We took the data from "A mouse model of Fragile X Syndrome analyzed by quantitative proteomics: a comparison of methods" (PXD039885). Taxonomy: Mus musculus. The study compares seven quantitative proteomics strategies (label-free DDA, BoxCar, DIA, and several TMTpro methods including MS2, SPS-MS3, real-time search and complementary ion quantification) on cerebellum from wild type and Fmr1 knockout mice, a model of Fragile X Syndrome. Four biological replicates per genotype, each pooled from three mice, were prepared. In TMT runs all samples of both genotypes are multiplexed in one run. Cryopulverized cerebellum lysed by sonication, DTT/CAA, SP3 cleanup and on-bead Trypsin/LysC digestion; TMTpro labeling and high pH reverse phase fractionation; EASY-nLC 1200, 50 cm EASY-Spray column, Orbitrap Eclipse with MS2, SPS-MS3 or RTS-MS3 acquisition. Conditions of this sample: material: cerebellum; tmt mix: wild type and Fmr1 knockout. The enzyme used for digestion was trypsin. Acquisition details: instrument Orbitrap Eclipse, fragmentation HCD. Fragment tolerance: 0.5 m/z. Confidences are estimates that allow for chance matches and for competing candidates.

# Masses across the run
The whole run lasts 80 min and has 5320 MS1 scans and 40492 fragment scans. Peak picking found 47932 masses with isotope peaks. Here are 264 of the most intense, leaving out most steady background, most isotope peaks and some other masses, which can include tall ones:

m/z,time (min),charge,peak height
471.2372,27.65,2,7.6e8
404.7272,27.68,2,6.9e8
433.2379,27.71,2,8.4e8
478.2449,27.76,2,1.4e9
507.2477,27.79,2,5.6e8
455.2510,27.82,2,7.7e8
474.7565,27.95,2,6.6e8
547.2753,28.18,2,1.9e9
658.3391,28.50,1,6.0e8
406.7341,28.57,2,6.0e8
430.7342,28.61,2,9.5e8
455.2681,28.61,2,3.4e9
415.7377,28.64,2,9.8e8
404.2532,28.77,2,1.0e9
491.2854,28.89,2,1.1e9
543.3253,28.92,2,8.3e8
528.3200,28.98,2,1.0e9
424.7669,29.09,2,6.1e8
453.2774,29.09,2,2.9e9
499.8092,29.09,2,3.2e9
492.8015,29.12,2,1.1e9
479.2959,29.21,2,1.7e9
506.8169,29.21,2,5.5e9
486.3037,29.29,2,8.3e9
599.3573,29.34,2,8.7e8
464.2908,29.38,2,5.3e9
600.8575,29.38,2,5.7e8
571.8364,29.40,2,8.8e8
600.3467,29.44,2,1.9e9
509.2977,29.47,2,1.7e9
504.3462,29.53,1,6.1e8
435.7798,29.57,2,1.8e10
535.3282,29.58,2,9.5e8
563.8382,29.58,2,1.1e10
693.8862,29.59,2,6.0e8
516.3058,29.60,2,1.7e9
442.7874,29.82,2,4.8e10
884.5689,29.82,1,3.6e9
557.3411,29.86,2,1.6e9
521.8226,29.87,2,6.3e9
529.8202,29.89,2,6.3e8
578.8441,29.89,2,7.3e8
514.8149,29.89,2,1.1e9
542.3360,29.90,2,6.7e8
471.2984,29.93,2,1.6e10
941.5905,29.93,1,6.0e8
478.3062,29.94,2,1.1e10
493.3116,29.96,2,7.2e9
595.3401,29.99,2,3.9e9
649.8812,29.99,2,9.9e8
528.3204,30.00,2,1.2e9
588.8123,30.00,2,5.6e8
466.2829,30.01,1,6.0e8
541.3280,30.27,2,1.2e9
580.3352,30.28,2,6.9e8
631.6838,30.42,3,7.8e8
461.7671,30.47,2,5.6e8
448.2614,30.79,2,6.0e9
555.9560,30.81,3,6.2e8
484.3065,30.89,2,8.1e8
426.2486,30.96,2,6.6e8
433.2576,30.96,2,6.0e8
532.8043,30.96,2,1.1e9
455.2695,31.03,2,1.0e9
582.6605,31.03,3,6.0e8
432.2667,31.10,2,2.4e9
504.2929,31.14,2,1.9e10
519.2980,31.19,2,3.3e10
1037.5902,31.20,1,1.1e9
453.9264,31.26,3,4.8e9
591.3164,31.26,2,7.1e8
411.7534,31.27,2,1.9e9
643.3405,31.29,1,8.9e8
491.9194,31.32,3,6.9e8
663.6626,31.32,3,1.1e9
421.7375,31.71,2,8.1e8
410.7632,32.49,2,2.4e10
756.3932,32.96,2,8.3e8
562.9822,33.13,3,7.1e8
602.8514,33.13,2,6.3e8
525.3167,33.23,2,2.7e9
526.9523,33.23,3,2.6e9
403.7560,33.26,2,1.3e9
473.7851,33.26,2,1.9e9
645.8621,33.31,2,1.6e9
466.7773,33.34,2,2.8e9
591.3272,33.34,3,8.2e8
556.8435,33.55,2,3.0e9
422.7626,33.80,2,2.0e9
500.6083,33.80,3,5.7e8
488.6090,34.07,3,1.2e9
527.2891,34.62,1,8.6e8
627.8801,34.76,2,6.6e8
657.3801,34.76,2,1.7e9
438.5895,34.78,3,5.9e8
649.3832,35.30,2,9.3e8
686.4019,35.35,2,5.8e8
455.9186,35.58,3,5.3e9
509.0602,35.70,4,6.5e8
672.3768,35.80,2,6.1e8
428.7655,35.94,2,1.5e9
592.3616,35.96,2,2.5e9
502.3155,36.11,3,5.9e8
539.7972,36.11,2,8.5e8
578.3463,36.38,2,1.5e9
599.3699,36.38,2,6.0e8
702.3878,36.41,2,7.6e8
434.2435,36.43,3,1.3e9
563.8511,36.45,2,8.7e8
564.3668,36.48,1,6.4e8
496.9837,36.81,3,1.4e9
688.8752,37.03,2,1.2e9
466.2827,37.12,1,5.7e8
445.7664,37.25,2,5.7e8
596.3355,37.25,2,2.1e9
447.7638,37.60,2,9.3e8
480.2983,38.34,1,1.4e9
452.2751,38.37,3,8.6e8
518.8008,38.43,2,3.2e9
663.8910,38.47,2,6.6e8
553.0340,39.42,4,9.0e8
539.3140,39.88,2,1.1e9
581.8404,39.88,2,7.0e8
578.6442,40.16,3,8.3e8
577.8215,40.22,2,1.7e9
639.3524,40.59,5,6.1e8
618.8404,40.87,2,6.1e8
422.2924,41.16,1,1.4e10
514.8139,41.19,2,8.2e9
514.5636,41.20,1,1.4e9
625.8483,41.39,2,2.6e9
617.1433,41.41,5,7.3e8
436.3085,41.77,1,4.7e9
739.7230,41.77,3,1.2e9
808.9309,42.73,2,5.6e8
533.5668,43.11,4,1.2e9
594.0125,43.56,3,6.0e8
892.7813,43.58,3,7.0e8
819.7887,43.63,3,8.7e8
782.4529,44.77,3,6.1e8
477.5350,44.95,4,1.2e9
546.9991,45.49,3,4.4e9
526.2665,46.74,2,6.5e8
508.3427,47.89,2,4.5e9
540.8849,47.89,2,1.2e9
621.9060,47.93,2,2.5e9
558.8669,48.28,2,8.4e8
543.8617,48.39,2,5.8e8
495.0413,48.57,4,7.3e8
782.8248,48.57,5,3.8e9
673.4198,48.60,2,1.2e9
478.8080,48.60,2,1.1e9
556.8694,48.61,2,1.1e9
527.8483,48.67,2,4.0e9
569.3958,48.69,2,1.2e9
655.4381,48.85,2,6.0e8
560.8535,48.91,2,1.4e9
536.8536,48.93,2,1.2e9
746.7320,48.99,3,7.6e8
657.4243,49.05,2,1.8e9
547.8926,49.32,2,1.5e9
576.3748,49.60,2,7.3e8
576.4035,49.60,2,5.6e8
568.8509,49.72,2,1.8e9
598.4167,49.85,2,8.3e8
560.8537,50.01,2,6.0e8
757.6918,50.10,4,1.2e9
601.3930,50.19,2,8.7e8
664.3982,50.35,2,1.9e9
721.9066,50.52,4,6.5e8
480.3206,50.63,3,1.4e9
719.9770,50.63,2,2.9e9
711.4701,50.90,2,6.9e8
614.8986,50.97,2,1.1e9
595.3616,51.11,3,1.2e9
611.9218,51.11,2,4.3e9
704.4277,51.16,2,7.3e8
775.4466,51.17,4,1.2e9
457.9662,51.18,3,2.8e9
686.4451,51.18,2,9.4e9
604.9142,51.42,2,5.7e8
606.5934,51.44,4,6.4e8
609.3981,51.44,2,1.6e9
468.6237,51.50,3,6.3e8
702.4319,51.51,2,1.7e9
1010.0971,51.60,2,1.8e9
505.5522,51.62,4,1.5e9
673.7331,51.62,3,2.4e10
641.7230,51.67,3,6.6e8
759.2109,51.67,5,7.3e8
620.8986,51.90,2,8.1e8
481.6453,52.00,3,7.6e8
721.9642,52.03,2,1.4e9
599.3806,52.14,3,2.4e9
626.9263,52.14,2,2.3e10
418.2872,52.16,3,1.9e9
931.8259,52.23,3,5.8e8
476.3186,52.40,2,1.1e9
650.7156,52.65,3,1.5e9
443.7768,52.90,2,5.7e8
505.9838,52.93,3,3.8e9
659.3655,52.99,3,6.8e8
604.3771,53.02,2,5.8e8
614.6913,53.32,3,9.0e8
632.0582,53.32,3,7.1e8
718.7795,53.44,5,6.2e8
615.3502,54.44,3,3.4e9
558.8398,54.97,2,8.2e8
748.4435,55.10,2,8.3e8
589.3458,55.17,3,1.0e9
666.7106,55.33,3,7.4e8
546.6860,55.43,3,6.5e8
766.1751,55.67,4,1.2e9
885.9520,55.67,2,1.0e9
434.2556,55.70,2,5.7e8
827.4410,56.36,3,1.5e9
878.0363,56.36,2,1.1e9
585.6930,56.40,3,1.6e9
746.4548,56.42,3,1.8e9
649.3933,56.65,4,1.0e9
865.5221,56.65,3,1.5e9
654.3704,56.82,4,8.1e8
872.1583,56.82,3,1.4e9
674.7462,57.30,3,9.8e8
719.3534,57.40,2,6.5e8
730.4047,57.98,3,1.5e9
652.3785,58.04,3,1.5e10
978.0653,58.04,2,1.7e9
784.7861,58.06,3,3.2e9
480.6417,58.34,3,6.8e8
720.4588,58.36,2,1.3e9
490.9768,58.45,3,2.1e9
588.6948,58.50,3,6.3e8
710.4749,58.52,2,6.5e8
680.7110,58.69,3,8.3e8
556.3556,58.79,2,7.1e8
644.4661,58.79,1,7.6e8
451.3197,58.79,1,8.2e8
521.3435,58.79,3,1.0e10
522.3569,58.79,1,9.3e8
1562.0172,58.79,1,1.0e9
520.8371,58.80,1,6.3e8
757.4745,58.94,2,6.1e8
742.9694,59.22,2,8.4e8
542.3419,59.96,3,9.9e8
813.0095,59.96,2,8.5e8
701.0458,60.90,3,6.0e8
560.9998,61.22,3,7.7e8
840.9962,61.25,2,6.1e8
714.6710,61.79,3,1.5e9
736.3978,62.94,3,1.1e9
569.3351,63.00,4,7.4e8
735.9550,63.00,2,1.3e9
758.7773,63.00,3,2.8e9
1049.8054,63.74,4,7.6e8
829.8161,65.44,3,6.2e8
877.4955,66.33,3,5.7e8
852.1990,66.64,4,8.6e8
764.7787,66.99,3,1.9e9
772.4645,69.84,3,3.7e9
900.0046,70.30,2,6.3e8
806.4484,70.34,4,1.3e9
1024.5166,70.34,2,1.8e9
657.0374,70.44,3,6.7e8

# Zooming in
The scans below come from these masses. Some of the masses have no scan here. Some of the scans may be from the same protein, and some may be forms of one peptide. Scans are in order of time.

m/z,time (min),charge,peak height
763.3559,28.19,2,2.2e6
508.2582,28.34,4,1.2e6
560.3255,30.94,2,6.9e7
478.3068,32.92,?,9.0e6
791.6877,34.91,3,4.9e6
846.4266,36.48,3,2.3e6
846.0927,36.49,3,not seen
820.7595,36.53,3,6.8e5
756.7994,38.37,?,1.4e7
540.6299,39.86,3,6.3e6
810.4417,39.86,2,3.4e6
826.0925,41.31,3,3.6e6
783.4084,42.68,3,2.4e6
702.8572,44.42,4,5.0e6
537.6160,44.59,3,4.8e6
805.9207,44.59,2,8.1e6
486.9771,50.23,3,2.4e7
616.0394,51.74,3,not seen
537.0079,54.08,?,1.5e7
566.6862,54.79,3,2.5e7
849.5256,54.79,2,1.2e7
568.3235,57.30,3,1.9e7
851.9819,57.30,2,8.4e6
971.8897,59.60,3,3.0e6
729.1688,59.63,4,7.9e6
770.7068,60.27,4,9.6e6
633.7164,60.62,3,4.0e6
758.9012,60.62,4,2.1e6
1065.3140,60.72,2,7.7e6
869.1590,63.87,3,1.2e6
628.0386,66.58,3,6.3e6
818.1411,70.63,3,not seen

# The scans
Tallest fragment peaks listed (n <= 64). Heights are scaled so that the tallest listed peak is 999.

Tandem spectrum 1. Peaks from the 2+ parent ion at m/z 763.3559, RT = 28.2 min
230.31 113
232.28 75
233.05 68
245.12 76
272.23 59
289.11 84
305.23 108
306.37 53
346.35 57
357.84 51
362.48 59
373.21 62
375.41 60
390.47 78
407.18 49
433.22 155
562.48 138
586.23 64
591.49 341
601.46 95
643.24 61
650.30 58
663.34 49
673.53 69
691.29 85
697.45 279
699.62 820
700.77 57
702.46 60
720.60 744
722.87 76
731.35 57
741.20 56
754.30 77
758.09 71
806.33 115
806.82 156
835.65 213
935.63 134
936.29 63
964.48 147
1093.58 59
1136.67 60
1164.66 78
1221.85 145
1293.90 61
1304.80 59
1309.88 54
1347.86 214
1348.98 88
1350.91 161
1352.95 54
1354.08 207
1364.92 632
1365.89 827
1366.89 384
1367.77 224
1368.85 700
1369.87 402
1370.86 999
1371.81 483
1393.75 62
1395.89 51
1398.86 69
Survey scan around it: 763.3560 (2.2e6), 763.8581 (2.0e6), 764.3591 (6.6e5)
Rank 1: (+304.21)-GAEEDESNTGGR - very high
Fragment annotation:
y2: 232.28
y3: 289.11
y4: 390.47
y6: 591.49
y7: 720.60
y8: 835.65
y9: 964.48
y10: 1093.58
y11: 1164.66
b1: 362.48
b2: 433.22
b3: 562.48
b4: 691.29
b5: 806.82
b6: 935.63
b8: 1136.67
y3-NH3: 272.23
y7-H2O: 702.46
b4-H2O: 673.53

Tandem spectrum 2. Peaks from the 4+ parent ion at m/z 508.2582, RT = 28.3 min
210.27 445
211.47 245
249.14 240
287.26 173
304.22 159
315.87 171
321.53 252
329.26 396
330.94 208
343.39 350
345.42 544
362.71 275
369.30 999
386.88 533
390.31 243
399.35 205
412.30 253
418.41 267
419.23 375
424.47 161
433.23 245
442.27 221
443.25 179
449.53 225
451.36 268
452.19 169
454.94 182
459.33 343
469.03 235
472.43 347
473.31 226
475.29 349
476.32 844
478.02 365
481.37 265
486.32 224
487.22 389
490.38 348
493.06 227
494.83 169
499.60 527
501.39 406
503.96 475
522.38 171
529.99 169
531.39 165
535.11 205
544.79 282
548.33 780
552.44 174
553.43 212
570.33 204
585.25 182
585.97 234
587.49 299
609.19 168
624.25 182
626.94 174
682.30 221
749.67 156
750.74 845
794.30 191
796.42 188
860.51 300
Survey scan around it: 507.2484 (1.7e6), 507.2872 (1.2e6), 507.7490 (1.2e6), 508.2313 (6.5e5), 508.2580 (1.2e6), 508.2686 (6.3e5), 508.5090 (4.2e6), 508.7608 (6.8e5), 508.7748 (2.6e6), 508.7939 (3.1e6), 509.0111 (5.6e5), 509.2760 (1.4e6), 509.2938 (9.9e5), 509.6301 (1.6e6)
Rank 1: (+304.21)-NEHSTVNGHYQNGIR - very high
Fragment annotation:
y3: 345.42
y4: 459.33
y5: 587.49
y9++: 529.99
b1: 419.23
b2: 548.33
b3++: 343.39
b2-NH3: 531.39
b4++ or y10+++: 386.88
parent-H2O++++: 503.96

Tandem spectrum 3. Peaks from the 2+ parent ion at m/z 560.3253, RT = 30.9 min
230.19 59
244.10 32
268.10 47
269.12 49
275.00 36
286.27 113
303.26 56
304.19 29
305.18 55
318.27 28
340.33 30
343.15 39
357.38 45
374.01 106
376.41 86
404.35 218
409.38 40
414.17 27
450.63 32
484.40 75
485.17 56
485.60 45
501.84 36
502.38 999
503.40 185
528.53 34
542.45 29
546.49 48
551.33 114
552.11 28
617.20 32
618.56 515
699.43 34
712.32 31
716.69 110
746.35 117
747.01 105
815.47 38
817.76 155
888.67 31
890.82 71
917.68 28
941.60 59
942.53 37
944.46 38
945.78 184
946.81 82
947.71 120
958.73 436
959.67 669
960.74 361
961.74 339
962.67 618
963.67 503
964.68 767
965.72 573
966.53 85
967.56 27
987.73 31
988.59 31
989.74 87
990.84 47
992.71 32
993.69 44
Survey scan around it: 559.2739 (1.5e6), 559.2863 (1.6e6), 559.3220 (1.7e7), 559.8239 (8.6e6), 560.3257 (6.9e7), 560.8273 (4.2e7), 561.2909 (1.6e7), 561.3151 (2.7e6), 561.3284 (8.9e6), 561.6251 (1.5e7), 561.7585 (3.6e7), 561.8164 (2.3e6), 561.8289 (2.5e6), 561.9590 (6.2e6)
Rank 1: (+304.21)-VVDQAQR - very high
Fragment annotation:
y2: 303.26
y4: 502.38
y6: 716.69
b1: 404.35
b3: 618.56
b4: 746.35
b5: 817.76
b6: 945.78
y2-NH3: 286.27
y6-NH3: 699.43
a1: 376.41
a6: 917.68
parent-H2O++: 551.33
b6 isotope: 946.81

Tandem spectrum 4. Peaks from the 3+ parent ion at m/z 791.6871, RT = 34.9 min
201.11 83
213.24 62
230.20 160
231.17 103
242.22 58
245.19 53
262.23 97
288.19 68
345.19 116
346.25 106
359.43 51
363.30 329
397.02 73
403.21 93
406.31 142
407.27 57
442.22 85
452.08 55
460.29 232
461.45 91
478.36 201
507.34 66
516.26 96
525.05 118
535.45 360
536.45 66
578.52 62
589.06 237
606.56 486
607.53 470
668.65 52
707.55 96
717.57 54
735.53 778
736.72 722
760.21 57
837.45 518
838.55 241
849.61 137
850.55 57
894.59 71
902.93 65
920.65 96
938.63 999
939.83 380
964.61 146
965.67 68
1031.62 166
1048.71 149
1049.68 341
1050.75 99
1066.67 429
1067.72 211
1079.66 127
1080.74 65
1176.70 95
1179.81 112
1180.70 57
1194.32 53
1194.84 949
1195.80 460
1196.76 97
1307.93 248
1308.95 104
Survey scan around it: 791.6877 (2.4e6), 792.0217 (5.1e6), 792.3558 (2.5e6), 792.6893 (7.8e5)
Rank 1: (+304.21)-TEAEGGDDDLQTTEEDTSR - very high
Fragment annotation:
y2: 262.23
y3: 363.30
y4: 478.36
y7: 837.45
y8: 938.63
y9: 1066.67
y10: 1179.81
b1: 406.31
b2: 535.45
b3: 606.56
b4: 735.53
b5++: 397.02
b6: 849.61
b7: 964.61
b8: 1079.66
y4-H2O: 460.29
y9-H2O++: 525.05
b4-H2O: 717.57
b9-H2O: 1176.70
b9-H2O++: 589.06
b12-H2O++: 760.21
a3: 578.52
a4: 707.55
y4-H2O isotope: 461.45
b2 isotope: 536.45
y7 isotope: 838.55
b6 isotope: 850.55
b7 isotope: 965.67
y9 isotope: 1067.72
b8 isotope: 1080.74
y10 isotope: 1180.70

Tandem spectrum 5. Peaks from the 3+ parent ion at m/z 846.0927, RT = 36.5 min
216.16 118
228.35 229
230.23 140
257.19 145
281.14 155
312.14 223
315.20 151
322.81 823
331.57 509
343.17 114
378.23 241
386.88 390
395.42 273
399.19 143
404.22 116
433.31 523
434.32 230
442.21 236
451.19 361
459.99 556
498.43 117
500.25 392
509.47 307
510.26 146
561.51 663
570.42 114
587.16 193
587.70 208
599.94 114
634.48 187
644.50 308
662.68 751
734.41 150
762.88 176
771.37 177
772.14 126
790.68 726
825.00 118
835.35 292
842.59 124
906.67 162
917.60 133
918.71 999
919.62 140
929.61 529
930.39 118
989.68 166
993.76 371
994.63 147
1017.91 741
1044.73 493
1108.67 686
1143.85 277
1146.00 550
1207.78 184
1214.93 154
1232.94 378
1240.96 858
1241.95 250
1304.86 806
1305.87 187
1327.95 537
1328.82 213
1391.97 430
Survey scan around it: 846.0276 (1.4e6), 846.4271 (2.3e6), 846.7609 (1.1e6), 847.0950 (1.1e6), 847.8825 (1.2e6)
Rank 1: (+304.21)-QQTQQVQSPVDSATM(+15.99)SPVER - very high
Fragment annotation:
y4: 500.25
y5: 587.70
y6: 734.41
y8: 906.67
y9: 993.76
y10: 1108.67
y11: 1207.78
y12: 1304.86
y13: 1391.97
b1: 433.31
b2: 561.51
b3: 662.68
b4: 790.68
b5: 918.71
b6: 1017.91
b7: 1146.00
b8: 1232.94
y5-NH3: 570.42
b8-H2O: 1214.93
a3: 634.48
b5 isotope: 919.62
y9 isotope: 994.63
y12 isotope: 1305.87

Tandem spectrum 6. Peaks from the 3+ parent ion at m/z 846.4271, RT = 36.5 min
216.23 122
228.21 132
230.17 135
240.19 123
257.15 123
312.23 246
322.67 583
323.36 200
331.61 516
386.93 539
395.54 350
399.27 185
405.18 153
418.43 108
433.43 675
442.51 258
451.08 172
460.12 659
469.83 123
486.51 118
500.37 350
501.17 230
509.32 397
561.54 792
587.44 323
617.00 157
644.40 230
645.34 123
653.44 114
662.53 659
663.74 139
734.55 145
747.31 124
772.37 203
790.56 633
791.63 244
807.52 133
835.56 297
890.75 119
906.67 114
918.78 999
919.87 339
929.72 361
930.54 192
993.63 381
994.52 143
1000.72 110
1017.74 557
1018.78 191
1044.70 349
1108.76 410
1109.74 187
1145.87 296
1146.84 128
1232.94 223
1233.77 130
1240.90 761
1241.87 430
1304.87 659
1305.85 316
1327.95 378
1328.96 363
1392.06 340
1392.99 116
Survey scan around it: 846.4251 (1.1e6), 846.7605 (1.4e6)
Rank 1: (+304.21)-QQTQQVQSPVDSATM(+15.99)SPVER with an M+1 precursor - very high
Fragment annotation:
y4: 500.37
y5: 587.44
y6: 734.55
y7: 835.56
y7++: 418.43
y8: 906.67
y9: 993.63
y12: 1304.87
b1: 433.43
b2: 561.54
b3: 662.53
b4: 790.56
b5: 918.78
b6: 1017.74
b7: 1145.87
b8: 1232.94
b8++: 617.00
b6-NH3: 1000.72
b4 isotope: 791.63
b5 isotope: 919.87
y9 isotope: 994.52
b6 isotope: 1018.78
b7 isotope: 1146.84
b8 isotope: 1233.77
y12 isotope: 1305.85

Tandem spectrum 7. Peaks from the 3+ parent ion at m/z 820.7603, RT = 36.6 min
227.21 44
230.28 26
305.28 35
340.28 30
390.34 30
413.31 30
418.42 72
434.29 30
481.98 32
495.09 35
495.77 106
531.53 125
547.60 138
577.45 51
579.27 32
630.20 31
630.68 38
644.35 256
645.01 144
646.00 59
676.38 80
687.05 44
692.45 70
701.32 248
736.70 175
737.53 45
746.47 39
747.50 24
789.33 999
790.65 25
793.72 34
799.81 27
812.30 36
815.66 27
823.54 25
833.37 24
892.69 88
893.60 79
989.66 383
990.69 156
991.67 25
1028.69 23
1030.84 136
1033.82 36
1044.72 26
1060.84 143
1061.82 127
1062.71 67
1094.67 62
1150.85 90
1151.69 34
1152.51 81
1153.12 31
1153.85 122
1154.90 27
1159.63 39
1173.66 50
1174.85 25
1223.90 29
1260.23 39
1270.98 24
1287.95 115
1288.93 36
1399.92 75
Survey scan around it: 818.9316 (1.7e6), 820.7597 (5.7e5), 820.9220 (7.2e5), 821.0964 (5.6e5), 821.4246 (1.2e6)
Rank 1: (+304.21)-VRTEEAAPEIAPSEVSGGGGSR - high
Fragment annotation:
y7: 577.45
y8: 676.38
y10: 892.69
y11: 989.66
y12: 1060.84
y13: 1173.66
y15: 1399.92
b4: 790.65
b9: 1287.95
b10++: 701.32
b7-NH3: 1044.72
y13 isotope: 1174.85
b9 isotope: 1288.93

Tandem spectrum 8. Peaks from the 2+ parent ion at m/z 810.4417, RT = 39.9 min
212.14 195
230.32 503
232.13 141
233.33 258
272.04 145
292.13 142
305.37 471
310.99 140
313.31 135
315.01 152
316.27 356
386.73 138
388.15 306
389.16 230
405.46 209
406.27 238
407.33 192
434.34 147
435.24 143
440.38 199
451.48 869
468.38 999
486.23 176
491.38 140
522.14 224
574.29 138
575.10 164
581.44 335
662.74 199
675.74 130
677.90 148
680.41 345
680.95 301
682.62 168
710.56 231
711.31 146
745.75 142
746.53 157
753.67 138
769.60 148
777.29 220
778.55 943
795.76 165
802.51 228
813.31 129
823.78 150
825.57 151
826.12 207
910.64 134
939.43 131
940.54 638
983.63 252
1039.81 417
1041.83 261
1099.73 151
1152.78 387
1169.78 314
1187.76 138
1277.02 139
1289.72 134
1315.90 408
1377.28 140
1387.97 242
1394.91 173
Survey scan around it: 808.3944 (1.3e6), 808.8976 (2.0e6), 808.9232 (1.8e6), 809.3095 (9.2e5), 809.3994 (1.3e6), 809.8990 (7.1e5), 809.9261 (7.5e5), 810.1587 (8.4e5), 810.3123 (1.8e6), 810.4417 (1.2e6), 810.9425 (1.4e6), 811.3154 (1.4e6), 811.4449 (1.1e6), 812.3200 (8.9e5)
Rank 1: (+304.21)-YIEDDTQK(+304.21) - very high
Fragment annotation:
y1: 451.48
y3: 680.41
y4: 795.76
y5: 910.64
y6: 1039.81
y7: 1152.78
b1: 468.38
b2: 581.44
b3: 710.56
b4: 825.57
b5: 940.54
b6: 1041.83
b7: 1169.78
a1: 440.38
a3: 682.62

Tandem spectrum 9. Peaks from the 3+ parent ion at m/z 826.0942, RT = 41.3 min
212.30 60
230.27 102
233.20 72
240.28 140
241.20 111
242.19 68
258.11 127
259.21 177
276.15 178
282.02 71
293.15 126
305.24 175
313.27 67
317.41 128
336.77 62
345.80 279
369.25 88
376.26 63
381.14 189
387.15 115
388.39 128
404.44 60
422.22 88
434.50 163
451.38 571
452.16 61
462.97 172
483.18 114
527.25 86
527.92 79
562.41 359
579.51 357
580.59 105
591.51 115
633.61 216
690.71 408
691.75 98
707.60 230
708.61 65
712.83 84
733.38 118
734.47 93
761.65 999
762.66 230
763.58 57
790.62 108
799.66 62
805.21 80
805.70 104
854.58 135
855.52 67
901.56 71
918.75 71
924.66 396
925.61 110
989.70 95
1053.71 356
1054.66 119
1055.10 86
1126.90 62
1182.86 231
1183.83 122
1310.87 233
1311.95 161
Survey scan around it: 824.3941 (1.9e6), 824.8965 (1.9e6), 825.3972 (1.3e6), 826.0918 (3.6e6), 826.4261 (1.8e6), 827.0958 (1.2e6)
Rank 1: (+304.21)-EQAGAYEEQLAQM(+15.99)QQK(+304.21) - very high
Fragment annotation:
y1: 451.38
y2: 579.51
y3: 707.60
y4: 854.58
b2: 562.41
b3: 633.61
b4: 690.71
b5: 761.65
b6: 924.66
b8: 1182.86
b9: 1310.87
b1 or y1-NH3: 434.50
y9++ or b10++: 712.83
y6 or b7: 1053.71
y2 isotope: 580.59
b4 isotope: 691.75
y3 isotope: 708.61
b5 isotope: 762.66
y4 isotope: 855.52
b6 isotope: 925.61
b8 isotope: 1183.83
b9 isotope: 1311.95

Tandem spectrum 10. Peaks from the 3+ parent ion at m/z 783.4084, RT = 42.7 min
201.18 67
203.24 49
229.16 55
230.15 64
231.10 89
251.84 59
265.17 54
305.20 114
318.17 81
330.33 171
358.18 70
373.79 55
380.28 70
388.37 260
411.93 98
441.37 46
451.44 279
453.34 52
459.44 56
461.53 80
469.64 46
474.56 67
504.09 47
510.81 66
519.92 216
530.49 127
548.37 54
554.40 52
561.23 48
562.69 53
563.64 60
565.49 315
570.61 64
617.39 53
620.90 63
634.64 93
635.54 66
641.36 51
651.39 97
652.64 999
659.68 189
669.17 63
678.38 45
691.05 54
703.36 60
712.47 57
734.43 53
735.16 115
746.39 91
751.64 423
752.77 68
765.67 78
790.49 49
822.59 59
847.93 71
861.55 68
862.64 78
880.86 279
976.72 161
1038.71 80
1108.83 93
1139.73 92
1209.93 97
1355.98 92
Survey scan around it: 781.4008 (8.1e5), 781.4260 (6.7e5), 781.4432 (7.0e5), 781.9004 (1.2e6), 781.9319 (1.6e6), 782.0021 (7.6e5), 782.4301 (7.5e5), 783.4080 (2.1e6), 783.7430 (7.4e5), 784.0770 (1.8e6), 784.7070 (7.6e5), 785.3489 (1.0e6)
Rank 1: DDSPK(+304.21)EYTDLEVSNK(+304.21) - very high
Fragment annotation:
y1: 451.44
y2: 565.49
y3: 652.64
y4: 751.64
y5: 880.86
y7: 1108.83
y8: 1209.93
b2: 231.10
b3: 318.17
b6: 976.72
b7: 1139.73
b7++: 570.61
b8++: 620.90
b10++: 735.16
y3-H2O: 634.64
y5-H2O: 862.64
a2: 203.24
b9 or y9-NH3: 1355.98
y4 isotope: 752.77

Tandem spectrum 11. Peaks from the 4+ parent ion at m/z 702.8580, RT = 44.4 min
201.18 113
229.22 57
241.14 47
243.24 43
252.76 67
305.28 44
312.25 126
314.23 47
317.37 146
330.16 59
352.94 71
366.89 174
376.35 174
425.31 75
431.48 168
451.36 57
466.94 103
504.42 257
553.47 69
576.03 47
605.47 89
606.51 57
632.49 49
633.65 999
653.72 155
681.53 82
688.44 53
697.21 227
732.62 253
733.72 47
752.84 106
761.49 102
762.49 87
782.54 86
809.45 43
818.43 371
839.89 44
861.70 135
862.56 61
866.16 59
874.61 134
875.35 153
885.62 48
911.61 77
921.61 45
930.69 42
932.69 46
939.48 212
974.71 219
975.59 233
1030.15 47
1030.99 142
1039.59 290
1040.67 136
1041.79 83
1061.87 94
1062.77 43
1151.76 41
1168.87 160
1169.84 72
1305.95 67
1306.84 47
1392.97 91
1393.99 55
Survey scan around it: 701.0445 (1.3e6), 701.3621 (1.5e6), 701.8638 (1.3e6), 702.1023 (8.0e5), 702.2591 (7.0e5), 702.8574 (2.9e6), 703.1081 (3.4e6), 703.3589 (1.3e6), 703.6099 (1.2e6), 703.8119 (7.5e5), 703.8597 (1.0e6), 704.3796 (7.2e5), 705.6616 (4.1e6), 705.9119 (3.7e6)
Rank 1: (+304.21)-AQEVEAELLESHQEETQQLHR - very high
Fragment annotation:
y2: 312.25
y3: 425.31
y4: 553.47
y5: 681.53
y6: 782.54
y7: 911.61
y9: 1168.87
y10: 1305.95
y10++: 653.72
y11: 1392.97
y11++: 697.21
y12++: 761.49
y14++: 874.61
y16++: 974.71
b1: 376.35
b2: 504.42
b3: 633.65
b3++: 317.37
b4: 732.62
b4++: 366.89
b5: 861.70
b5++: 431.48
b6: 932.69
b6++: 466.94
b7: 1061.87
y9-NH3: 1151.76
y17-H2O++: 1030.15
a3: 605.47
b11++ or y12-H2O++: 752.84
b4 isotope: 733.72
b5 isotope: 862.56
b7 isotope: 1062.77
y9 isotope: 1169.84
y10 isotope: 1306.84
y11 isotope: 1393.99

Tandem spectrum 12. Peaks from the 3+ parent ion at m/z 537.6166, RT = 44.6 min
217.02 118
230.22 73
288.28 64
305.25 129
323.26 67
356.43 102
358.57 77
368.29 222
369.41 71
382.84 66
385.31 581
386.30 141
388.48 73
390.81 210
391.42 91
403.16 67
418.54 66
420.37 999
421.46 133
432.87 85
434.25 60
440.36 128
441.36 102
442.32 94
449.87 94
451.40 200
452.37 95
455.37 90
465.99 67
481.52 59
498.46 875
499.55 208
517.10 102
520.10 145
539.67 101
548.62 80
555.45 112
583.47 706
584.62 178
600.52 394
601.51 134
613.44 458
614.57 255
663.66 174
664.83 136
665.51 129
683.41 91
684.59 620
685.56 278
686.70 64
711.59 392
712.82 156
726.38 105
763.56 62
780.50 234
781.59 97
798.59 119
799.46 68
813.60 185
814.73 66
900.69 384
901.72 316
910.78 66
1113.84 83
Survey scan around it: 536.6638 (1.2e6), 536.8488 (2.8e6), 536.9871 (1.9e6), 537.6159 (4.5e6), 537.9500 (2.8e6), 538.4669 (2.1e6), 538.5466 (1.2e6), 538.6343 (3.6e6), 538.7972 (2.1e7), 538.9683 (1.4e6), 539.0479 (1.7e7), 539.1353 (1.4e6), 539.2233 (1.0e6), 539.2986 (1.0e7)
Rank 1: (+304.21)-DYQSEADLPIR - very high
Fragment annotation:
y2: 288.28
y3: 385.31
y4: 498.46
y5: 613.44
y6: 684.59
y7: 813.60
y8: 900.69
b1: 420.37
b2: 583.47
b3: 711.59
b3++: 356.43
b4: 798.59
y4-NH3: 481.52
b4-H2O: 780.50
b5-H2O++: 455.37
b7-H2O++: 548.62
a2: 555.45
y3 isotope: 386.30
b1 isotope: 421.46
y4 isotope: 499.55
b2 isotope: 584.62
y6 isotope: 685.56
b4-H2O isotope: 781.59
b4 isotope: 799.46
y7 isotope: 814.73

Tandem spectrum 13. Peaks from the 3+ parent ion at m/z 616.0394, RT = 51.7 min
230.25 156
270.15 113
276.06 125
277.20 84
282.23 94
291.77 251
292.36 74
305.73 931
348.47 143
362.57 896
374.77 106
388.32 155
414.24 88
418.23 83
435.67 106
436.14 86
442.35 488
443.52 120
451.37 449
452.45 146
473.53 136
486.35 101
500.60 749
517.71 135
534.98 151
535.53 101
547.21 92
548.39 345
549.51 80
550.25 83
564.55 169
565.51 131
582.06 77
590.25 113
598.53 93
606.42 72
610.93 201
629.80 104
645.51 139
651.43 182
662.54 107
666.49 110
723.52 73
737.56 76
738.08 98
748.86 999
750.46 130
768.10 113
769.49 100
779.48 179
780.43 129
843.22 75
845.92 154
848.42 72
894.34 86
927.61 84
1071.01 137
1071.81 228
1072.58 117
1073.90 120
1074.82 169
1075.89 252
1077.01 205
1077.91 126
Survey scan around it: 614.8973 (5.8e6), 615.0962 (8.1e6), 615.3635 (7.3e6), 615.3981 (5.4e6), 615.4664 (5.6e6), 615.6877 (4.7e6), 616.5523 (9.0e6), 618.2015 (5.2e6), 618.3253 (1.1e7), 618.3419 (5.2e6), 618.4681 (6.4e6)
Rank 1: (+304.21)-HPALFEVPSLK(+304.21) - very high
Fragment annotation:
y1: 451.37
y2: 564.55
y3: 651.43
y4: 748.86
b1: 442.35
b3++: 305.73
b4: 723.52
b4++: 362.57
b5++: 436.14
b6++: 500.60
b7++: 550.25
b8++: 598.53
b1 isotope: 443.52
y1 isotope: 452.45

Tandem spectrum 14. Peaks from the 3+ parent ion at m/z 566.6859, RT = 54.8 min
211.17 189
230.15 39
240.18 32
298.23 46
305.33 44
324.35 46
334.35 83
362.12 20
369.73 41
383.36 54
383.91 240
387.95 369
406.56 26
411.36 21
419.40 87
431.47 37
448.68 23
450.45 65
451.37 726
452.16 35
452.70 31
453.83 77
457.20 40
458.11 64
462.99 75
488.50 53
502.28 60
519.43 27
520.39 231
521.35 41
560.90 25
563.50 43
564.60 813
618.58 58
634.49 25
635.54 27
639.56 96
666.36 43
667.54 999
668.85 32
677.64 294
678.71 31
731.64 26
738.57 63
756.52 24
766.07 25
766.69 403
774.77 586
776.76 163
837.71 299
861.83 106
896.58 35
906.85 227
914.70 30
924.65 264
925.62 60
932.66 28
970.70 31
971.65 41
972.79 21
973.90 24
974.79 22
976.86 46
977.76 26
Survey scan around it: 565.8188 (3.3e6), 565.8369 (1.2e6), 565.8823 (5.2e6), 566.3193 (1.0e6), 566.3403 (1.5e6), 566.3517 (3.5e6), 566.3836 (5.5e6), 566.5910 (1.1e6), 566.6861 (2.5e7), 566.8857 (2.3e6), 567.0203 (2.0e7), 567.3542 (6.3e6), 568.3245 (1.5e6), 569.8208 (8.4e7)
Rank 1: (+304.21)-GTGFVASPLLK(+304.21) - very high
Fragment annotation:
y1: 451.37
y2: 564.60
y3: 677.64
y4: 774.77
y4++: 387.95
y5: 861.83
y5++: 431.47
y6: 932.66
y9++: 618.58
b3: 520.39
b4: 667.54
b5: 766.69
b5++: 383.91
b6: 837.71
b6++: 419.40
b7: 924.65
a4: 639.56
a1 or b4++: 334.35
b3 isotope: 521.35
y3 isotope: 678.71
b7 isotope: 925.62

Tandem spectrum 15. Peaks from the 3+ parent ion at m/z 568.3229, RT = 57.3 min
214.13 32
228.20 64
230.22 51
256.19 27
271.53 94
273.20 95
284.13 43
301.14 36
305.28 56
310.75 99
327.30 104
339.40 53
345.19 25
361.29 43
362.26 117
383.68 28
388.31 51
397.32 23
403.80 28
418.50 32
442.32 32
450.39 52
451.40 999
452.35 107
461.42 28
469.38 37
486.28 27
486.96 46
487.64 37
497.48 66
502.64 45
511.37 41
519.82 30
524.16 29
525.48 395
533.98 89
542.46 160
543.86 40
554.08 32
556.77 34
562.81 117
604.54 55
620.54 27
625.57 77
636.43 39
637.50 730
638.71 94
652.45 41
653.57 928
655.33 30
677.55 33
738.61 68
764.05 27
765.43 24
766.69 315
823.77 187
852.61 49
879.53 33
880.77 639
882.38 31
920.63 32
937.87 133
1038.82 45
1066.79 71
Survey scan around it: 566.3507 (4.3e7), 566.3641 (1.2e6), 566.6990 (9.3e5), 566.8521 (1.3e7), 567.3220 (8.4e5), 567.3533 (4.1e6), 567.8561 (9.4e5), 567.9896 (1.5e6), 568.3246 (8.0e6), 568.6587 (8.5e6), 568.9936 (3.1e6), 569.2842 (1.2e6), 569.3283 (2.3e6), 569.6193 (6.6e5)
Rank 1: (+304.21)-GYQINWWK(+304.21) - very high
Fragment annotation:
y1: 451.40
y2: 637.50
y3: 823.77
y4: 937.87
b1: 362.26
b2: 525.48
b3: 653.57
b3++: 327.30
b4: 766.69
b5: 880.77
b6: 1066.79
b6++: 533.98
a2: 497.48
a3: 625.57
parent-H2O+++: 562.81
y1 isotope: 452.35

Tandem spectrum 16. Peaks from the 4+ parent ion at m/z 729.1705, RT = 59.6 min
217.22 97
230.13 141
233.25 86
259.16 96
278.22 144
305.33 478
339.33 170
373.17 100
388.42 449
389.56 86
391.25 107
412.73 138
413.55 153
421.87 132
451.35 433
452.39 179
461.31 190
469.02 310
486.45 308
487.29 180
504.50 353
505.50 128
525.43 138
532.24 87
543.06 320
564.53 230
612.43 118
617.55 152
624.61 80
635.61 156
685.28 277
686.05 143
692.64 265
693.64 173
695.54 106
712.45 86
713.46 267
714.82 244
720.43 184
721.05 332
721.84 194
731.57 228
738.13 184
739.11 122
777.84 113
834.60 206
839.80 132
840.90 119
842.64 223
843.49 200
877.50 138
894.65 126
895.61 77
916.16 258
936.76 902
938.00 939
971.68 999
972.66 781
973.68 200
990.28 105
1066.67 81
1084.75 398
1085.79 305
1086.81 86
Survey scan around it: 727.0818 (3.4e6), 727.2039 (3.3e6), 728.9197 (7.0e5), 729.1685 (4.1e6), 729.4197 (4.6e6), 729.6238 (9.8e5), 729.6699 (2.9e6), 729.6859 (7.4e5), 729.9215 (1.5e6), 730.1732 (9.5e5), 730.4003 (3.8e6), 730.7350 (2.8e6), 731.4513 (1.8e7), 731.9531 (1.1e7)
Rank 1: (+304.21)-GYSTEEIYNLAK(+304.21)PFGALK(+304.21) - very high
Fragment annotation:
y1: 451.35
y2: 564.53
y3: 635.61
y4: 692.64
y5: 839.80
y6: 936.76
y6++: 469.02
y7++: 685.28
b2: 525.43
b3: 612.43
b4: 713.46
b5: 842.64
b6: 971.68
b7: 1084.75
b7++: 543.06
b8++: 624.61
b10++: 738.13
y3-H2O: 617.55
b4-H2O: 695.54
b7-H2O: 1066.67
y1 isotope: 452.39
b6 isotope: 972.66
b7 isotope: 1085.79

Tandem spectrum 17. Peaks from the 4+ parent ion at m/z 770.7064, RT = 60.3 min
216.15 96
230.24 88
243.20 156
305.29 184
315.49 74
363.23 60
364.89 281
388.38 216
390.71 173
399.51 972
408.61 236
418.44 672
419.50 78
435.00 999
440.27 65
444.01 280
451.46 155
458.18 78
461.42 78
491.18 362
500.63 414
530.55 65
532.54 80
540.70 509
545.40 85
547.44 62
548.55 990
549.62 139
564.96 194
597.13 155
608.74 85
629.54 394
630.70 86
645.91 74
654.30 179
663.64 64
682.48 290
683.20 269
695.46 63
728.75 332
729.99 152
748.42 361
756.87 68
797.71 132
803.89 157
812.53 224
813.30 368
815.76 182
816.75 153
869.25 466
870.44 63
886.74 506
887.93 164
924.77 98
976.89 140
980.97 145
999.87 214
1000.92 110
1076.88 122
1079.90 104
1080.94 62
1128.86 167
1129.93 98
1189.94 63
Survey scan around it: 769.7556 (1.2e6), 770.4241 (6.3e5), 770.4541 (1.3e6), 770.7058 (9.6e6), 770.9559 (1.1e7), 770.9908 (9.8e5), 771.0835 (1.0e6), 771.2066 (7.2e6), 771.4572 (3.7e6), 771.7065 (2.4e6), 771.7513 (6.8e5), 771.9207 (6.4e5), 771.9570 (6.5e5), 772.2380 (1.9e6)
Rank 1: (+304.21)-LPNVSALESQIEMGNIVK(+304.21)PK(+304.21) - very high
Fragment annotation:
y1: 451.46
y2: 548.55
y3: 980.97
y3++: 491.18
y4: 1079.90
y4++: 540.70
y5++: 597.13
y6++: 654.30
y8++: 748.42
y10++: 869.25
y12++: 976.89
b1: 418.44
b3: 629.54
b3++: 315.49
b4: 728.75
b5: 815.76
b5++: 408.61
b6: 886.74
b7: 999.87
b7++: 500.63
b8: 1128.86
y2-H2O: 530.55
b5-H2O: 797.71
b10-H2O++: 663.64
b1 isotope: 419.50
y2 isotope: 549.62
b3 isotope: 630.70
b7 isotope: 1000.92
y4 isotope: 1080.94
b8 isotope: 1129.93

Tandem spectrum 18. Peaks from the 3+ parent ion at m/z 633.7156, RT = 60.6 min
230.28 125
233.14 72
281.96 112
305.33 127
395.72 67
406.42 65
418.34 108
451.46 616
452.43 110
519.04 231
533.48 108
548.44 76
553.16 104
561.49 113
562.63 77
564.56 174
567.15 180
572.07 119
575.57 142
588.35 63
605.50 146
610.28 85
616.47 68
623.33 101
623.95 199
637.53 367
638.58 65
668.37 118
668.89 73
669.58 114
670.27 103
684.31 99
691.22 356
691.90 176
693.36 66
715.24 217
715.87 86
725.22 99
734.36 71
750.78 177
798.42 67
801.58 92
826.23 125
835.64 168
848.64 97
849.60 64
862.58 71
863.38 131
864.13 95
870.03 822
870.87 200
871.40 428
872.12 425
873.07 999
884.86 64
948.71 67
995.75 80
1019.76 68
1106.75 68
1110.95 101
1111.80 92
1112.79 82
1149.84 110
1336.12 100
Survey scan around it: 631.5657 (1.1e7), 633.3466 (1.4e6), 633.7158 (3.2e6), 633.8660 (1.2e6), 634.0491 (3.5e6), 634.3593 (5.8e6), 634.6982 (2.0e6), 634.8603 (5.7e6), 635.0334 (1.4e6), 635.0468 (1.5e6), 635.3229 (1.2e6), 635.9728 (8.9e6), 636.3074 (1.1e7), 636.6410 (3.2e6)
Rank 1: (+304.21)-IDREFALWLK(+304.21) - very high
Fragment annotation:
y1: 451.46
y2: 564.56
y3: 750.78
y8++: 684.31
b1: 418.34
b2: 533.48
b6++: 519.04
b7: 1149.84
b7++: 575.57
b8++: 668.37
b9++: 725.22
b4-NH3: 801.58
b5-NH3: 948.71
b6-NH3: 1019.76
y1 isotope: 452.43

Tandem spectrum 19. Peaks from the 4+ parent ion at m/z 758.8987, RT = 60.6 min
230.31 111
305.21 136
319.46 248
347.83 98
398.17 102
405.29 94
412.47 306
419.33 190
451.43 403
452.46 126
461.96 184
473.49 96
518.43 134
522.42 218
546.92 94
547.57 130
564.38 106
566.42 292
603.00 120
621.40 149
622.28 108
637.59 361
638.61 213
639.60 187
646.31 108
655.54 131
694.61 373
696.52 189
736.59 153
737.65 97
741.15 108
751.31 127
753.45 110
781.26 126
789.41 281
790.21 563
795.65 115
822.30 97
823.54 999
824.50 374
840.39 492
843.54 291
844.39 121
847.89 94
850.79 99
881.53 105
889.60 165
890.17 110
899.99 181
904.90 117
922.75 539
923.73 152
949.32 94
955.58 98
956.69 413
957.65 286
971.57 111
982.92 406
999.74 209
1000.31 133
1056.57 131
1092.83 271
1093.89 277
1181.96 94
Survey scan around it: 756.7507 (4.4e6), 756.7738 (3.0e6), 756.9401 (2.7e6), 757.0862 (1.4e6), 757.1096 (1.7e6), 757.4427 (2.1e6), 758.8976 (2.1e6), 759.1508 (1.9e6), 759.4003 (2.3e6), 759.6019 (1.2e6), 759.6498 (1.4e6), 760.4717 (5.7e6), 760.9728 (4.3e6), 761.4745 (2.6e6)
Rank 1: (+304.21)-NFAGEVLGYVTPWNSHGYDVAK(+304.21) - very high
Fragment annotation:
y1: 451.43
y2: 522.42
y3: 621.40
y4: 736.59
y6: 956.69
y7: 1093.89
y10++: 741.15
y11++: 789.41
y12++: 840.39
y13++: 889.60
y15++: 999.74
b1: 419.33
b2: 566.42
b3: 637.59
b4: 694.61
b5: 823.54
b5++: 412.47
b6: 922.75
b8: 1092.83
y1 isotope: 452.46
b5 isotope: 824.50
b6 isotope: 923.73
y6 isotope: 957.65

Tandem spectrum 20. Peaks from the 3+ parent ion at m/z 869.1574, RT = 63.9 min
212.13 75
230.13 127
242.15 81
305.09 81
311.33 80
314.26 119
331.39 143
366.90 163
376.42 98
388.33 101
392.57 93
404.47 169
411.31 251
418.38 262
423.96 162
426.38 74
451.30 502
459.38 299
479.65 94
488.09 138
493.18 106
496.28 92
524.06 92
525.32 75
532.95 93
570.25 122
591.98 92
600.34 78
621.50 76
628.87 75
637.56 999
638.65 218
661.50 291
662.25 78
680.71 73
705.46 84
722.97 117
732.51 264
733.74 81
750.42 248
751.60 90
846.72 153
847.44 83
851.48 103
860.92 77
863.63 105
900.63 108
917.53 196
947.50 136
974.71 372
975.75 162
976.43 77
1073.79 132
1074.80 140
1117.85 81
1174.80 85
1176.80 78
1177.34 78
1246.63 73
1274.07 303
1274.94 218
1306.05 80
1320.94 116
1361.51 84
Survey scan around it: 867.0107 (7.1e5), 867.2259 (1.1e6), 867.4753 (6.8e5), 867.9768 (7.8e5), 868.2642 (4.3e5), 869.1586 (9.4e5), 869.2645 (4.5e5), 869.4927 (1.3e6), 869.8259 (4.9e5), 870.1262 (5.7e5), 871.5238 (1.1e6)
Rank 1: (+304.21)-VWAANAGVTASPPTDLIWK(+304.21) - very high
Fragment annotation:
y1: 451.30
y2: 637.56
y3: 750.42
y7: 1176.80
y8: 1274.07
b1: 404.47
b3: 661.50
b4: 732.51
b6: 917.53
b7: 974.71
b8: 1073.79
b9: 1174.80
b6-NH3: 900.63
b17-H2O++: 976.43
a1: 376.42
b5 or y4-NH3: 846.72
y2 isotope: 638.65
y3 isotope: 751.60
b7 isotope: 975.75
y8 isotope: 1274.94

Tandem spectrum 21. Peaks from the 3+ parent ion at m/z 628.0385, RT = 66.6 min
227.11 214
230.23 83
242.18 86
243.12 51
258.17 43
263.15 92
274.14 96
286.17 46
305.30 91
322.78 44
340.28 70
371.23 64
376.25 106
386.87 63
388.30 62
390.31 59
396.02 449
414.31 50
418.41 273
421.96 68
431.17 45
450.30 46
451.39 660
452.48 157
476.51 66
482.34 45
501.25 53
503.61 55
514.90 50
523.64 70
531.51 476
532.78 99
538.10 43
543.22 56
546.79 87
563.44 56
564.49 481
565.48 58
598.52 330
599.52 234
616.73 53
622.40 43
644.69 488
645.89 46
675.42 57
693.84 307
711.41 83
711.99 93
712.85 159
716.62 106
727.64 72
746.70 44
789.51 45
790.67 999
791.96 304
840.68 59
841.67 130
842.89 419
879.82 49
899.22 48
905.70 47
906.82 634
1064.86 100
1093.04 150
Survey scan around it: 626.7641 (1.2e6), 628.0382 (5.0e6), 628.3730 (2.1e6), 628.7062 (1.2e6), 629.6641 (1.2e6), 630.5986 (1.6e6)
Rank 1: (+304.21)-LLLM(+15.99)DWPELK(+304.21) - very high
Fragment annotation:
y1: 451.39
y2: 564.49
y3: 693.84
y4: 790.67
y4++: 396.02
b1: 418.41
b2: 531.51
b3: 644.69
b5: 906.82
b9++: 716.62
a2: 503.61
a3: 616.73
y6++ or b6++: 546.79
parent-H2O+++: 622.40
y1 isotope: 452.48
y2 isotope: 565.48
b3 isotope: 645.89

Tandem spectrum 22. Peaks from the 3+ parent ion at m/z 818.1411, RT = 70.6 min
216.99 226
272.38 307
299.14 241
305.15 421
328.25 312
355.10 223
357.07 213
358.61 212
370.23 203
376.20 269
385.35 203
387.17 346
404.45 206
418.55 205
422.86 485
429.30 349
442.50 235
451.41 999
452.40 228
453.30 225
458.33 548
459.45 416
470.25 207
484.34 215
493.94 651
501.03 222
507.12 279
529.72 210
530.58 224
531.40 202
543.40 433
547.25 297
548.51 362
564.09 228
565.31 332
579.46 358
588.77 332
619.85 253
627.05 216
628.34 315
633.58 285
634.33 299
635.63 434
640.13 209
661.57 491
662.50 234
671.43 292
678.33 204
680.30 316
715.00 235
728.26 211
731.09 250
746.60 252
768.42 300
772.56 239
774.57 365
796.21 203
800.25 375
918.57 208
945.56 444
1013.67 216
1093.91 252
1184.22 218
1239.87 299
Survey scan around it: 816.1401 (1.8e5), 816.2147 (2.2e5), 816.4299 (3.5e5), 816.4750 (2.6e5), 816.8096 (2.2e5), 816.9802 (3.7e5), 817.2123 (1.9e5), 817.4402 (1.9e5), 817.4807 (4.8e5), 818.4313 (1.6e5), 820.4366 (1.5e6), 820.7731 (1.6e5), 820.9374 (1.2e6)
Rank 1: (+304.21)-QAGVLAAAALVGLAEAEEVLPR - low
Fragment annotation:
y2: 272.38
y3: 385.35
y4: 484.34
y9: 1013.67
y10++: 564.09
b11++: 635.63
b3-H2O: 543.40

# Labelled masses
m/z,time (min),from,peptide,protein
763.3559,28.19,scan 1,(+304.21)-GAEEDESNTGGR,Cend1
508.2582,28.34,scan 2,(+304.21)-NEHSTVNGHYQNGIR,Ugt8
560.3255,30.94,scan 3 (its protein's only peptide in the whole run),(+304.21)-VVDQAQR,Actr3b (rests on one peptide)
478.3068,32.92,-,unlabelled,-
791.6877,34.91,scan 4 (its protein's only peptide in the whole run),(+304.21)-TEAEGGDDDLQTTEEDTSR,Spred1 (rests on one peptide)
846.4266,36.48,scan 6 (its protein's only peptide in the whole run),(+304.21)-QQTQQVQSPVDSATM(+15.99)SPVER with an M+1 precursor,Rasal2 (rests on one peptide)
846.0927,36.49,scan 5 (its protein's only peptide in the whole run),(+304.21)-QQTQQVQSPVDSATM(+15.99)SPVER,Rasal2 (rests on one peptide)
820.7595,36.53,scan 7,(+304.21)-VRTEEAAPEIAPSEVSGGGGSR,Cntn3
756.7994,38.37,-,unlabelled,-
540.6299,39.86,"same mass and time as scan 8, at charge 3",(+304.21)-YIEDDTQK(+304.21),C9orf72
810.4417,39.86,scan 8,(+304.21)-YIEDDTQK(+304.21),C9orf72
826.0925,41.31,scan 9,(+304.21)-EQAGAYEEQLAQM(+15.99)QQK(+304.21),Golga4
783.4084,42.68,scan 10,DDSPK(+304.21)EYTDLEVSNK(+304.21),Rtn4
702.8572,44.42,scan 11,(+304.21)-AQEVEAELLESHQEETQQLHR,Golga4
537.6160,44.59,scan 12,(+304.21)-DYQSEADLPIR,Znf638
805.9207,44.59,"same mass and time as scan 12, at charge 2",(+304.21)-DYQSEADLPIR,Znf638
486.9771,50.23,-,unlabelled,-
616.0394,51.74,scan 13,(+304.21)-HPALFEVPSLK(+304.21),Nrbp1
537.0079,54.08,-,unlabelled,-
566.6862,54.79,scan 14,(+304.21)-GTGFVASPLLK(+304.21),Arsb
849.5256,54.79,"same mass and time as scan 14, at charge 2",(+304.21)-GTGFVASPLLK(+304.21),Arsb
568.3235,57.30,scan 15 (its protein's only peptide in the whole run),(+304.21)-GYQINWWK(+304.21),Chl1 (rests on one peptide)
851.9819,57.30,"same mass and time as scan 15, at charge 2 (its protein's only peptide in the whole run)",(+304.21)-GYQINWWK(+304.21),Chl1 (rests on one peptide)
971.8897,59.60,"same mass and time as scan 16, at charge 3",(+304.21)-GYSTEEIYNLAK(+304.21)PFGALK(+304.21),Znf638
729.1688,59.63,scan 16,(+304.21)-GYSTEEIYNLAK(+304.21)PFGALK(+304.21),Znf638
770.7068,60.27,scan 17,(+304.21)-LPNVSALESQIEMGNIVK(+304.21)PK(+304.21),Rtn4
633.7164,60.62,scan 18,(+304.21)-IDREFALWLK(+304.21),Smchd1
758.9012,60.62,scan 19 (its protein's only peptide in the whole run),(+304.21)-NFAGEVLGYVTPWNSHGYDVAK(+304.21),Chid1 (rests on one peptide)
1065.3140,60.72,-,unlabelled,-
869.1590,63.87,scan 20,(+304.21)-VWAANAGVTASPPTDLIWK(+304.21),Lmnb1
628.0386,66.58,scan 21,(+304.21)-LLLM(+15.99)DWPELK(+304.21),Smchd1
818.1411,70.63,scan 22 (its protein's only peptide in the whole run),(+304.21)-QAGVLAAAALVGLAEAEEVLPR (uncertain),"Tha1, if the peptide is right (rests on one peptide)"

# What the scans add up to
- Scans 9 and 11: 2 peptides of Golgin subfamily A member 4 (Golga4, Q91VW5). These scans cover residues 832-847 and 2034-2054 of its 2238 residues.
- Scans 10 and 17: 2 peptides of Reticulon-4 (Rtn4, Q99P72). These scans cover residues 855-869 and 922-941 of its 1162 residues.
- Scans 12 and 16: 2 peptides of Zinc finger protein 638 (Znf638, Q61464). These scans cover residues 370-380 and 913-930 of its 1960 residues.
- Scans 18 and 21: 2 peptides of Structural maintenance of chromosomes flexible hinge domain-containing protein 1 (Smchd1, Q6P5D8). These scans cover residues 555-564 and 1258-1267 of its 2007 residues.